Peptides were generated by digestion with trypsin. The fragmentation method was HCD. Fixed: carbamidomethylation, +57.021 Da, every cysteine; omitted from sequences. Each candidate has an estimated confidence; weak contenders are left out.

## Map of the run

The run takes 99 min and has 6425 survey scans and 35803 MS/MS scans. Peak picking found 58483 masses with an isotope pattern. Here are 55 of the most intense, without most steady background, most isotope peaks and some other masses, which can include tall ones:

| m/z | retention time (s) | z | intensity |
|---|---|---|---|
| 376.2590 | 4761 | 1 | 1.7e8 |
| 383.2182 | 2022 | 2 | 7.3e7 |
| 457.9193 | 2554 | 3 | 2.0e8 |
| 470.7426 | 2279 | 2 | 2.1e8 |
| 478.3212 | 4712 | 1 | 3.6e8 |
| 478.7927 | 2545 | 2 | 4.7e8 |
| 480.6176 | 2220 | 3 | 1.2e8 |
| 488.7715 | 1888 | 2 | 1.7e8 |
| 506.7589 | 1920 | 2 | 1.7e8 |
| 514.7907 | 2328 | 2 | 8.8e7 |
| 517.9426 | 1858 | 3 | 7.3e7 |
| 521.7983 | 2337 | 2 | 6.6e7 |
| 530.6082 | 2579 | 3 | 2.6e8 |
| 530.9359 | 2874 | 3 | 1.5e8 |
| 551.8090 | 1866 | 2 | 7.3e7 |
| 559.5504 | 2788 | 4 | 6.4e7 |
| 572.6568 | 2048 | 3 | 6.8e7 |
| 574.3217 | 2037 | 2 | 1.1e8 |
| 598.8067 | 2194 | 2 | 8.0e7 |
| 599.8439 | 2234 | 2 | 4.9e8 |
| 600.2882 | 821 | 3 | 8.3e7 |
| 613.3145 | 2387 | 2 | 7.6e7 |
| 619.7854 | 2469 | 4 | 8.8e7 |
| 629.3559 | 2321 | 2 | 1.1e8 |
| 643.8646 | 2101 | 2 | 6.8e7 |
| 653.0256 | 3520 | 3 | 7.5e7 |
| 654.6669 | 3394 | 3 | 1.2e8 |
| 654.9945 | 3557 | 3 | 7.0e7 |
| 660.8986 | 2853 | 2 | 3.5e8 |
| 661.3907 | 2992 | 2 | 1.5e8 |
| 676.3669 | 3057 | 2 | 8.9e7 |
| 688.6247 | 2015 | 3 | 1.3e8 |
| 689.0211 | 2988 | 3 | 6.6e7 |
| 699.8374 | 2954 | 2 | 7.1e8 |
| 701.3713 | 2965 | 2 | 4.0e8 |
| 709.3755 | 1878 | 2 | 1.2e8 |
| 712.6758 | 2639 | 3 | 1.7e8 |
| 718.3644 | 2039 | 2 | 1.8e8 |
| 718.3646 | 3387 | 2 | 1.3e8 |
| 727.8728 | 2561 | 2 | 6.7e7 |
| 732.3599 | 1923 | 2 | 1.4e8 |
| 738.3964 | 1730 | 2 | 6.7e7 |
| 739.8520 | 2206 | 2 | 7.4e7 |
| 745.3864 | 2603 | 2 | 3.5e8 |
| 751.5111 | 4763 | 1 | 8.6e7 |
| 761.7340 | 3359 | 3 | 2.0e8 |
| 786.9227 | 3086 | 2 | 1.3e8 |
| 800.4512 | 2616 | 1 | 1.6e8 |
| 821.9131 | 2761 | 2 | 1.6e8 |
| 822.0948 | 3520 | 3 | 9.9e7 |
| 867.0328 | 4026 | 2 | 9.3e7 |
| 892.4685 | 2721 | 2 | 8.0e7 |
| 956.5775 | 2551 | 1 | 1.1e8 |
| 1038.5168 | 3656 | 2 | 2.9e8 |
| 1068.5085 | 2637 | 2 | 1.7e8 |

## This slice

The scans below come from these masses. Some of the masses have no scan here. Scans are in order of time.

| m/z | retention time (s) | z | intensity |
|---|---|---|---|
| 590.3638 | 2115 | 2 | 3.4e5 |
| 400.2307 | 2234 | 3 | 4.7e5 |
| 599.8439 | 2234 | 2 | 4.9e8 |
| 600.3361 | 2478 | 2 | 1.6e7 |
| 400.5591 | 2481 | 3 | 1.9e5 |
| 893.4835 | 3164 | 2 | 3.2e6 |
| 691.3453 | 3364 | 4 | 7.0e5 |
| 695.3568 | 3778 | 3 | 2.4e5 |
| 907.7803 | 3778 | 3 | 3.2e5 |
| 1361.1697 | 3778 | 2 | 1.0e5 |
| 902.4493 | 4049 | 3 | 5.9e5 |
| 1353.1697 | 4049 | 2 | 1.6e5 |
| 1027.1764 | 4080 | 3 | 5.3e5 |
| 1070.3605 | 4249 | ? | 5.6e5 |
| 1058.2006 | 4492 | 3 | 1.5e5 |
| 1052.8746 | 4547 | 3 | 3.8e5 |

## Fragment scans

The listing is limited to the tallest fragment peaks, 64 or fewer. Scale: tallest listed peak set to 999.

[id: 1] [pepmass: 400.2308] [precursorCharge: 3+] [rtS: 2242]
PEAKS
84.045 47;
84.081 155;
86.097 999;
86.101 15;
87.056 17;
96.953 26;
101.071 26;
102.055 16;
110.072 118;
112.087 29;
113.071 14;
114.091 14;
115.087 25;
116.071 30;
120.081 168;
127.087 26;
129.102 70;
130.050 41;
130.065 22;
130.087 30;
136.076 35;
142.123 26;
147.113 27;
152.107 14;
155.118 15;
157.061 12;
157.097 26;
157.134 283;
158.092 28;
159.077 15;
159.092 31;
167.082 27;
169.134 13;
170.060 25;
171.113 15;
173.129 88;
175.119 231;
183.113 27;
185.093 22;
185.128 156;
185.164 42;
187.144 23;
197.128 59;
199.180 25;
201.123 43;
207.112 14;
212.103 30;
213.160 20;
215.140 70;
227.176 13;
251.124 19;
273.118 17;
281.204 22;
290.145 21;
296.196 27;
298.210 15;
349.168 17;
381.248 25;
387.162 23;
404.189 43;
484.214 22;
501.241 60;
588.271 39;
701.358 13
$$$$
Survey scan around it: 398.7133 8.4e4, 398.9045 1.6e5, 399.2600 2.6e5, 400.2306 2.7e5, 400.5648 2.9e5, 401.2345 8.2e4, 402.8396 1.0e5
Sequences that fit:
1. AILTVLSPNDR 99%
Fragment assignments: imm(L/I) at 86.097 | imm(N) at 87.056 | imm(R-NH3) at 112.087 | internal SP-CO at 157.097 | a2 at 157.134 | y1-NH3 at 158.092 | internal SP-H2O at 167.082 | internal TV-CO at 173.129 | y1 at 175.119 | internal TV-H2O at 183.113 | internal SP at 185.093 | b2 at 185.128 | internal VL-CO at 185.164 | internal LT-CO at 187.144 | internal LT-H2O at 197.128 | internal IL-CO at 199.180 | internal TV at 201.123 | internal PN at 212.103 | internal VL at 213.160 | internal LT at 215.140 | internal IL at 227.176 | y4++ at 251.124 | y2-NH3 at 273.118 | y2 at 290.145 | b3 at 298.210 | b4-H2O at 381.248 | y3-NH3 at 387.162 | y3 at 404.189 | y4-NH3 at 484.214 | y4 at 501.241 | y5 at 588.271 | y6 at 701.358

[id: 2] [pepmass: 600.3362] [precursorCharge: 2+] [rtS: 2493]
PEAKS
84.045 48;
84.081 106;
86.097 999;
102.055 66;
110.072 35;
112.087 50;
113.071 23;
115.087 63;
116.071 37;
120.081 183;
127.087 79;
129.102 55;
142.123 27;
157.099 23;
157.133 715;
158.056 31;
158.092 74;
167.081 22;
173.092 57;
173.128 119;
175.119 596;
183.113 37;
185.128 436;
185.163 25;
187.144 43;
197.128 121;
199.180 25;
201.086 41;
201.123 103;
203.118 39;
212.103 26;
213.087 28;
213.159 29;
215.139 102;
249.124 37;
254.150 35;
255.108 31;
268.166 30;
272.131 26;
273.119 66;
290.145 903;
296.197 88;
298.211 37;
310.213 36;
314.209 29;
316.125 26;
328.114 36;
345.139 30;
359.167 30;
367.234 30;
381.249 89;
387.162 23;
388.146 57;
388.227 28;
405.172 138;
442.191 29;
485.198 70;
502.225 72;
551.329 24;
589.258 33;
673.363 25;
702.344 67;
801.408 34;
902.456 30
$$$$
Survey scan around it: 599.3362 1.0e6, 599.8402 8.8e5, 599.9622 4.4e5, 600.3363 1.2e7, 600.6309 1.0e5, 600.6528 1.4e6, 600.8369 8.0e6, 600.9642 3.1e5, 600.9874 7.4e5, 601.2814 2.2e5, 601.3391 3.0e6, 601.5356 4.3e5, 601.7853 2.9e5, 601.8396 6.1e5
Relative to scan 1, this peptide measures about 0.99 Da heavier. Shared peaks include scan 1's b2, b3, y1 and y2. Moved by the same mass: that scan's y3 to 405.172, y4 to 502.225, y5 to 589.258, y6 to 702.344.
Sequences that fit:
1. AILTVLSPN[+0.9840]DR 99%
Fragment assignments: imm(L/I) at 86.097 | imm(R-NH3) at 112.087 | a2 at 157.133 | y1-NH3 at 158.092 | internal TV-CO at 173.128 | y1 at 175.119 | internal TV-H2O at 183.113 | b2 at 185.128 | internal VL-CO at 185.163 | internal LT-CO at 187.144 | internal LT-H2O at 197.128 | internal TV at 201.123 | internal PN[+0.9840] at 213.087 | internal VL at 213.159 | internal LT at 215.139 | y2-NH3 at 273.119 | y2 at 290.145 | internal LTV-H2O at 296.197 | b3 at 298.211 | internal LTV at 314.209 | internal PN[+0.9840]D at 328.114 | b4-H2O at 381.249 | y3-H2O at 387.162 | y3-NH3 at 388.146 | y3 at 405.172 | y4-NH3 at 485.198 | y4 at 502.225 | y5 at 589.258 | y6 at 702.344 | y7 at 801.408 | y8 at 902.456

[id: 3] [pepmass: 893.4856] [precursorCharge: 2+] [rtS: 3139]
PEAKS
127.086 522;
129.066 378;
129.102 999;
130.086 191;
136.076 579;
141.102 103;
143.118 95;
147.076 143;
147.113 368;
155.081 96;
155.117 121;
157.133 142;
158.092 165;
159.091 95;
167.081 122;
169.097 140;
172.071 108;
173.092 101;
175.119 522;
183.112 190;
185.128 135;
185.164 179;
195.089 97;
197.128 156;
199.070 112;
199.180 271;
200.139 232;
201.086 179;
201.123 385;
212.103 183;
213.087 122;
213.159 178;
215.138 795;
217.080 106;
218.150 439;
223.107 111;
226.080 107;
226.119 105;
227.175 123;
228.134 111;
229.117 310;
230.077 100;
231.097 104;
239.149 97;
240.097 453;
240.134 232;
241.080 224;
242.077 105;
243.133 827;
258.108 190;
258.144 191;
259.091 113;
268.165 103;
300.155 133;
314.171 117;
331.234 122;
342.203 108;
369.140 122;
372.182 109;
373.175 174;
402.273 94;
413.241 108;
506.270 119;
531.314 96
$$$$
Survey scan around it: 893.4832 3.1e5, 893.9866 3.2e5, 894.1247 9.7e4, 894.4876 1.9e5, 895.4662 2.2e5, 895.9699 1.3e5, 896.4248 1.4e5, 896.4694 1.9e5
Sequences that fit: unassigned

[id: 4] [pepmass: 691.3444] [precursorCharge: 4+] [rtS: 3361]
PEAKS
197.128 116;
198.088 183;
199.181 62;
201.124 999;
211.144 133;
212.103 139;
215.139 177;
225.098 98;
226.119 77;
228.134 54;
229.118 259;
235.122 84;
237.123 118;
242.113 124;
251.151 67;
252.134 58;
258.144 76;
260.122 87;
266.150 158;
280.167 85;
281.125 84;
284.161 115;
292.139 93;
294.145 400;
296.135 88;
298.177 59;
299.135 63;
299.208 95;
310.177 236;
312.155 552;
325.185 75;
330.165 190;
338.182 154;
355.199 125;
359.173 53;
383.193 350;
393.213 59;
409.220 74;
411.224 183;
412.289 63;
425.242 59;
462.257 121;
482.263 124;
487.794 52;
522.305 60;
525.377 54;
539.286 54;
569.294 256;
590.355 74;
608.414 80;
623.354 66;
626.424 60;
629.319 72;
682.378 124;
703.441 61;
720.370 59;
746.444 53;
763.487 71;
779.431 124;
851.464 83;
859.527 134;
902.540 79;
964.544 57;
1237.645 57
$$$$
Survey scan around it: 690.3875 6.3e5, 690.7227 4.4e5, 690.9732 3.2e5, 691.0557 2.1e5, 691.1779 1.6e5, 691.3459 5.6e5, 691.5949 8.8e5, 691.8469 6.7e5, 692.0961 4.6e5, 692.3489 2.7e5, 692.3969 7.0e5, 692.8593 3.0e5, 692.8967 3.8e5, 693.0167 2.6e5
Sequences that fit: no peptide assigned

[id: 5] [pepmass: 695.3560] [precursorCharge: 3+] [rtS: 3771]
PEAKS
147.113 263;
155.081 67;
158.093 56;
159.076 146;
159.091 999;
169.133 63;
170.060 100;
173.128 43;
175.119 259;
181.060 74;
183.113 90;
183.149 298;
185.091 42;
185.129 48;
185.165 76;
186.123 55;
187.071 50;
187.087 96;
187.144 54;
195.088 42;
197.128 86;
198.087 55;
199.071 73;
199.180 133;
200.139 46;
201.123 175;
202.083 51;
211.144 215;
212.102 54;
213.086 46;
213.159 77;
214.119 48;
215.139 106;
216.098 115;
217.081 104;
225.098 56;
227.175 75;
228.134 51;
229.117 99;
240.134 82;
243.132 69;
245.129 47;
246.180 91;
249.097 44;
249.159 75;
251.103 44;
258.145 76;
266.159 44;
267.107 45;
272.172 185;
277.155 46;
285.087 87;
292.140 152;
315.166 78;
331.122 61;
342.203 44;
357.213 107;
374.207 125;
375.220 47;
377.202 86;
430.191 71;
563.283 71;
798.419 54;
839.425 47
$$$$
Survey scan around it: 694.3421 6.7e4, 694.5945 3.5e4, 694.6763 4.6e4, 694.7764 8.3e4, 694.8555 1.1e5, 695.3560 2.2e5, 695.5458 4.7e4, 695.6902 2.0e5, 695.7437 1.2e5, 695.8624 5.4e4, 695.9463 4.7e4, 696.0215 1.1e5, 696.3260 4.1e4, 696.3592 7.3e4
Sequences that fit:
1. [+43.0058]-KHSEFISYPIYLWTEK 20%
2. K[+43.0058]HSEFISYPIYLWTEK 15%
Too few site-determining ions to place the modification firmly.
Fragment assignments (top candidate): y1 at 147.113 | imm(W) at 159.091 | y2-H2O at 258.145 | b2-NH3 at 292.140 | internal YPI at 374.207 | y3 at 377.202 | y4 at 563.283 | y6 at 839.425

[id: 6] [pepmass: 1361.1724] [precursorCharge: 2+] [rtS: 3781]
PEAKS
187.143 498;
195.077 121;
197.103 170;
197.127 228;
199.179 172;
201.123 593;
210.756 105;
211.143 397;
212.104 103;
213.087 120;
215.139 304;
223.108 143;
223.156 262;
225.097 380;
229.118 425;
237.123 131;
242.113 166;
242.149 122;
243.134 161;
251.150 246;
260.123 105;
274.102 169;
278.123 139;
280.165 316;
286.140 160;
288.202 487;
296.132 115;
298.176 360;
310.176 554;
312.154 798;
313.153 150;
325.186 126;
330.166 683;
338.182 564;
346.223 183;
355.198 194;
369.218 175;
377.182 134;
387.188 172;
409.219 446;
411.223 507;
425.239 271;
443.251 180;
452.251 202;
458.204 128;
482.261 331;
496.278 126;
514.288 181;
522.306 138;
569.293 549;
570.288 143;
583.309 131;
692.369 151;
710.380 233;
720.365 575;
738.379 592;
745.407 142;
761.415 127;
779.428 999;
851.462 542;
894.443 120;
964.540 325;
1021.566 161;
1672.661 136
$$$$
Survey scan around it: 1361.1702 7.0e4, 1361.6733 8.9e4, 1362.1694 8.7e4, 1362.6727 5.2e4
Sequences that fit:
1. DITLASHLIGDM[+15.9949]SGATIDDPLSATYK 99%
Fragment assignments: internal IT-CO at 187.143 | internal SH-CO at 197.103 | internal IT-H2O at 197.127 | a2 at 201.123 | internal PL at 211.143 | internal DP at 213.087 | internal IT at 215.139 | internal HL-CO at 223.156 | internal SH at 225.097 | b2 at 229.118 | internal SAT-H2O at 242.113 | internal HL at 251.150 | internal SAT at 260.123 | internal PLS-H2O at 280.165 | internal IGD at 286.140 | internal PLS at 298.176 | y2 at 310.176 | b3-H2O at 312.154 | b3 at 330.166 | internal SHL at 338.182 | internal LASH at 409.219 | y3 at 411.223 | b4-H2O at 425.239 | b4 at 443.251 | y4 at 482.261 | b5-H2O at 496.278 | b5 at 514.288 | y5 at 569.293 | b6-H2O at 583.309 | a7 at 710.380 | b7-H2O at 720.365 | b7 at 738.379 | y7-H2O at 761.415 | y7 at 779.428 | b8 at 851.462 | b9 at 964.540 | b10 at 1021.566

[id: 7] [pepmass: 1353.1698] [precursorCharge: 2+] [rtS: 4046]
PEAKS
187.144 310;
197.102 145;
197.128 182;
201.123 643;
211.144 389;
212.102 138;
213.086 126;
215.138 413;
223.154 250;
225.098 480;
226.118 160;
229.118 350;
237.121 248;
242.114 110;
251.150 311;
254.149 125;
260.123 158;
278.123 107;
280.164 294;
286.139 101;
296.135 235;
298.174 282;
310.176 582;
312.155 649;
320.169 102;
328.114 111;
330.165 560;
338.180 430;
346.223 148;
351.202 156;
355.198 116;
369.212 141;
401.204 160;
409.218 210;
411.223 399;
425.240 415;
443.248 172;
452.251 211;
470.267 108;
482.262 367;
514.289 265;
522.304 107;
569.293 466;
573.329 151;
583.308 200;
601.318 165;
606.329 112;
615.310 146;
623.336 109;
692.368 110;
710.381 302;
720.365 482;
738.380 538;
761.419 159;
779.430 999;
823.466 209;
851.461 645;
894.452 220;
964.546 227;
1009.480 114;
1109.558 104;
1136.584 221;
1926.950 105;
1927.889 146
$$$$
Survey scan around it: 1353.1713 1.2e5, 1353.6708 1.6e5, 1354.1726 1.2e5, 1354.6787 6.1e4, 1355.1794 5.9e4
Compared with scan 6, this peptide measures about 16.01 Da lighter. The peaks in common include that scan's b7, b8, b9, y2, y3, y4, y5 and y7.
Sequences that fit:
1. DITLASHLIGDMSGATIDDPLSATYK 99%
Fragment assignments: internal IT-CO at 187.144 | internal SH-CO at 197.102 | internal IT-H2O at 197.128 | a2 at 201.123 | internal PL at 211.144 | internal DP at 213.086 | internal IT at 215.138 | internal HL-CO at 223.154 | internal SH at 225.098 | b2 at 229.118 | internal SAT-H2O at 242.114 | internal HL at 251.150 | internal SAT at 260.123 | internal ASH-H2O at 278.123 | internal PLS-H2O at 280.164 | internal IGD at 286.139 | internal ASH at 296.135 | internal PLS at 298.174 | y2 at 310.176 | b3-H2O at 312.155 | internal SHL-H2O at 320.169 | internal DDP at 328.114 | b3 at 330.165 | internal SHL at 338.180 | internal PLSA at 369.212 | internal ATID at 401.204 | internal LASH at 409.218 | y3 at 411.223 | b4-H2O at 425.240 | b4 at 443.248 | y4 at 482.262 | b5 at 514.289 | y5 at 569.293 | b6-H2O at 583.308 | b6 at 601.318 | a7 at 710.381 | b7-H2O at 720.365 | b7 at 738.380 | y7-H2O at 761.419 | y7 at 779.430 | a8 at 823.466 | b8 at 851.461 | y8 at 894.452 | b9 at 964.546 | y9 at 1009.480 | b11 at 1136.584

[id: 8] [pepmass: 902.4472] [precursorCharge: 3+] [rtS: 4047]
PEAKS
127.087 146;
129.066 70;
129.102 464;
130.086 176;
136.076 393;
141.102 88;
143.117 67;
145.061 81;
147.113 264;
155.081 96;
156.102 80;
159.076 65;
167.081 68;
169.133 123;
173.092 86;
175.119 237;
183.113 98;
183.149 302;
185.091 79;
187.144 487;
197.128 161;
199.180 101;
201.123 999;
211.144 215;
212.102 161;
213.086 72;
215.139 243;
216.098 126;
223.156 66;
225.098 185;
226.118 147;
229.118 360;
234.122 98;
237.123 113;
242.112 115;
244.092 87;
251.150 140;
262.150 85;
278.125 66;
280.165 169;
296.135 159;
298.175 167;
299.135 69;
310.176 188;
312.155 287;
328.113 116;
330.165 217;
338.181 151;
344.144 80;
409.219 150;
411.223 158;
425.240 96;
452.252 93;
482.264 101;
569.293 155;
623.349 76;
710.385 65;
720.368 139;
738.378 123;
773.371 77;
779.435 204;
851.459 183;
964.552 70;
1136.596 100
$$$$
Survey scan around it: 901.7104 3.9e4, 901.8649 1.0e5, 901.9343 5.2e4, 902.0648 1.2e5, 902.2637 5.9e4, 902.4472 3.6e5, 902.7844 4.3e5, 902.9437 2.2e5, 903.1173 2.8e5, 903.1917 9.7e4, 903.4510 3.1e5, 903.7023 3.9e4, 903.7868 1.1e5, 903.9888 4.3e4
Same neutral mass as scan 7, at another charge and at about the same time. Shared peaks include that scan's b8, b9, b11, y2, y3, y4, y5 and y7.
Sequences that fit:
1. DITLASHLIGDMSGATIDDPLSATYK 90%
Fragment assignments: internal GA at 129.066 | y1-H2O at 129.102 | y1-NH3 at 130.086 | imm(Y) at 136.076 | internal SG at 145.061 | y1 at 147.113 | internal AT-H2O at 155.081 | internal AS at 159.076 | internal AT at 173.092 | internal PL-CO at 183.149 | internal DP-CO at 185.091 | internal IT-CO at 187.144 | internal IT-H2O at 197.128 | a2 at 201.123 | internal PL at 211.144 | internal DP at 213.086 | internal IT at 215.139 | internal SGA at 216.098 | internal HL-CO at 223.156 | internal SH at 225.098 | b2 at 229.118 | internal HL at 251.150 | internal ASH-H2O at 278.125 | internal PLS-H2O at 280.165 | internal ASH at 296.135 | internal PLS at 298.175 | y2 at 310.176 | b3-H2O at 312.155 | internal DDP at 328.113 | b3 at 330.165 | internal SHL at 338.181 | internal IDD at 344.144 | internal LASH at 409.219 | y3 at 411.223 | b4-H2O at 425.240 | y4 at 482.264 | y5 at 569.293 | a7 at 710.385 | b7-H2O at 720.368 | b7 at 738.378 | y7 at 779.435 | b8 at 851.459 | b9 at 964.552 | b11 at 1136.596

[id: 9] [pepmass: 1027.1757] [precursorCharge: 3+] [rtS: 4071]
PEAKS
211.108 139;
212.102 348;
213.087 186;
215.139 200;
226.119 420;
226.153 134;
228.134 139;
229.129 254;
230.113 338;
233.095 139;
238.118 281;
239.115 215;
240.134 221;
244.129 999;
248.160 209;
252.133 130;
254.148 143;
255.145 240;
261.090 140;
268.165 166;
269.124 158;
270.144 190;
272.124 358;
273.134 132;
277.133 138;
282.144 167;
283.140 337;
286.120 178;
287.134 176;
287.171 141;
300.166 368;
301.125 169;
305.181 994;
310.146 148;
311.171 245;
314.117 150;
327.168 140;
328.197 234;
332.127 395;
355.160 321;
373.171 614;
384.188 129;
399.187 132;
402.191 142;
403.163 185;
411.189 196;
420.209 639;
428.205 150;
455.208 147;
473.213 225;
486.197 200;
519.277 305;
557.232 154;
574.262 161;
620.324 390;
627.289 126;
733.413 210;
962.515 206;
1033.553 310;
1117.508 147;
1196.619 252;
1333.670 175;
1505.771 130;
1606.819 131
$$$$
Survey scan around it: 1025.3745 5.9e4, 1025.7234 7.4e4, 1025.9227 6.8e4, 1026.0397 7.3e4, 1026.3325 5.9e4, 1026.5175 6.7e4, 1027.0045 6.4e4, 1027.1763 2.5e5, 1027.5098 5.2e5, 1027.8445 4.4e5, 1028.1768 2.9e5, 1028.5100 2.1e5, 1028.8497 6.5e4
Sequences that fit:
1. TAAEMAGK[+43.0058]VVSAAGWTATHYATQLTVDGTK 40%
Fragment assignments: internal TQ-H2O at 212.102 | internal LT at 215.139 | b3-H2O at 226.119 | internal GK[+43.0058] at 229.129 | internal TQ at 230.113 | internal EM-CO at 233.095 | internal TH at 239.115 | b3 at 244.129 | y2 at 248.160 | internal EM at 261.090 | internal AAE at 272.124 | internal SAAG at 287.134 | y3-H2O at 287.171 | internal AGK[+43.0058] at 300.166 | y3 at 305.181 | internal AEM-H2O at 314.117 | internal GK[+43.0058]V at 328.197 | internal AEM at 332.127 | b4-H2O at 355.160 | b4 at 373.171 | b8++ at 402.191 | internal AAEM at 403.163 | y4 at 420.209 | internal ATHY at 473.213 | b5-H2O at 486.197 | y5 at 519.277 | y6 at 620.324 | y7 at 733.413 | y9 at 962.515 | y10 at 1033.553 | y11 at 1196.619 | y12 at 1333.670 | y14 at 1505.771 | y15 at 1606.819

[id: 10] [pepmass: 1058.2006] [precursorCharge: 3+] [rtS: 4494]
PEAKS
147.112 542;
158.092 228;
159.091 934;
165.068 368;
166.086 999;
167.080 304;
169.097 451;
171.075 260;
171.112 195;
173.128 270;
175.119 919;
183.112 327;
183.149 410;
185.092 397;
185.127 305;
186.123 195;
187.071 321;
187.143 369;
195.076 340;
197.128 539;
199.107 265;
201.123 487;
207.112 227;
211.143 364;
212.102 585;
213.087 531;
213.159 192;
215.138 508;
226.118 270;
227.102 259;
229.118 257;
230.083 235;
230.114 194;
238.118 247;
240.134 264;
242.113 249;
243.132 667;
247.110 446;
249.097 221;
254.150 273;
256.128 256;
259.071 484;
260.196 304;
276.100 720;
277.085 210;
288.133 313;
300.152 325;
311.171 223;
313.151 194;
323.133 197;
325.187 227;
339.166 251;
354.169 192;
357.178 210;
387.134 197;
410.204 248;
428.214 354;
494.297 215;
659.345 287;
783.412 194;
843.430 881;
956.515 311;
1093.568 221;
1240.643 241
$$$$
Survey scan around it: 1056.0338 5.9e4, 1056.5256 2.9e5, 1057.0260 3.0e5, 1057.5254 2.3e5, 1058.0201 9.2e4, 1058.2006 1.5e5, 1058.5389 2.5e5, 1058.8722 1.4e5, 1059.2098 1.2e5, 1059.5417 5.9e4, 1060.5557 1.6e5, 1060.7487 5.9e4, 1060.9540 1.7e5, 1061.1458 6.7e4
Sequences that fit:
1. VM[+15.9949]QTWLPASTALLEMMIFHLPSPSTAQR 80%
Fragment assignments: y1-NH3 at 158.092 | imm(W) at 159.091 | y1 at 175.119 | b2-CH4SO at 183.112 | b2 at 247.110 | b3-CH4SO at 311.171 | y6 at 659.345 | y8 at 843.430 | y9 at 956.515 | y10 at 1093.568 | y11 at 1240.643

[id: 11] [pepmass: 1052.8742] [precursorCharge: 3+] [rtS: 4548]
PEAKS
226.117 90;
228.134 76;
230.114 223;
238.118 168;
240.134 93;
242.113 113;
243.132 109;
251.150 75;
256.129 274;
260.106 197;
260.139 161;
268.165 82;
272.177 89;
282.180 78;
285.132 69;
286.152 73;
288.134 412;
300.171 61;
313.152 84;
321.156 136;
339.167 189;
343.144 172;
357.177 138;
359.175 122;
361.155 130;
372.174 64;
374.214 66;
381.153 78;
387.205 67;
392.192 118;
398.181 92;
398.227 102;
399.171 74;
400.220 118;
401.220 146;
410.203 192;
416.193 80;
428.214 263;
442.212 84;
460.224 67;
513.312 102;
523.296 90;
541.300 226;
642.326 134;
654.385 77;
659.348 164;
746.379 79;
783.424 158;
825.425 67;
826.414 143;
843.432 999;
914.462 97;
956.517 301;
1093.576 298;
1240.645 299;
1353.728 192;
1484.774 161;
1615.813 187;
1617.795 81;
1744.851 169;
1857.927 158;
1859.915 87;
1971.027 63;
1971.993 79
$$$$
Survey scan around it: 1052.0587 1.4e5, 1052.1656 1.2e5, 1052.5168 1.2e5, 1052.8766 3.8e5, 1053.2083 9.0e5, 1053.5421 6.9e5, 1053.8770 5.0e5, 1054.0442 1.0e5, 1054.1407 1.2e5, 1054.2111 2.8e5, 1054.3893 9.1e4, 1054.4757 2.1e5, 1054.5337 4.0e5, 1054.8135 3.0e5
Sequences that fit:
1. VMQTWLPASTALLEMMIFHLPSPSTAQR 99%
Fragment assignments: internal QT at 230.114 | internal PAS-H2O at 238.118 | internal LE at 243.132 | internal HL at 251.150 | internal PAS at 256.129 | internal MQ at 260.106 | internal TW-CO at 260.139 | internal WL-CO at 272.177 | internal LPA at 282.180 | internal FH at 285.132 | y2-NH3 at 286.152 | internal TW at 288.134 | internal WL at 300.171 | internal MQT-H2O at 343.144 | internal PAST at 357.177 | b3 at 359.175 | internal MQT at 361.155 | y3 at 374.214 | internal QTW-H2O at 398.181 | internal TWL at 401.220 | internal QTW at 416.193 | internal PASTA at 428.214 | b4-H2O at 442.212 | b4 at 460.224 | internal PASTAL at 541.300 | y6-NH3 at 642.326 | y6 at 659.348 | y7 at 746.379 | y8-H2O at 825.425 | y8-NH3 at 826.414 | y8 at 843.432 | y9 at 956.517 | y10 at 1093.576 | y11 at 1240.645 | y12 at 1353.728 | y13 at 1484.774 | y14 at 1615.813 | y15 at 1744.851 | y16 at 1857.927 | y17 at 1971.027

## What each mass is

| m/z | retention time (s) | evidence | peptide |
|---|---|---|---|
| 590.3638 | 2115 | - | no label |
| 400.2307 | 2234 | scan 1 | AILTVLSPNDR |
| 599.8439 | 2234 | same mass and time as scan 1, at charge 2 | AILTVLSPNDR |
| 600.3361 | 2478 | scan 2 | AILTVLSPN[+0.9840]DR |
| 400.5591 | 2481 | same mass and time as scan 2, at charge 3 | AILTVLSPN[+0.9840]DR |
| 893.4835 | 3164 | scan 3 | no label |
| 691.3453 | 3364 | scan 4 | no label |
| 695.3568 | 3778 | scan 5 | [+43.0058]-KHSEFISYPIYLWTEK (only a guess) |
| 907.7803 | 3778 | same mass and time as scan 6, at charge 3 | DITLASHLIGDM[+15.9949]SGATIDDPLSATYK |
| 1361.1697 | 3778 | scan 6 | DITLASHLIGDM[+15.9949]SGATIDDPLSATYK |
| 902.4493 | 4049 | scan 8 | DITLASHLIGDMSGATIDDPLSATYK |
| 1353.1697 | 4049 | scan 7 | DITLASHLIGDMSGATIDDPLSATYK |
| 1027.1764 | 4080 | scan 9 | TAAEMAGK[+43.0058]VVSAAGWTATHYATQLTVDGTK (only a guess) |
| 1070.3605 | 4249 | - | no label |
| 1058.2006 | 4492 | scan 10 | VM[+15.9949]QTWLPASTALLEMMIFHLPSPSTAQR (uncertain) |
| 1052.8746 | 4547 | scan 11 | VMQTWLPASTALLEMMIFHLPSPSTAQR |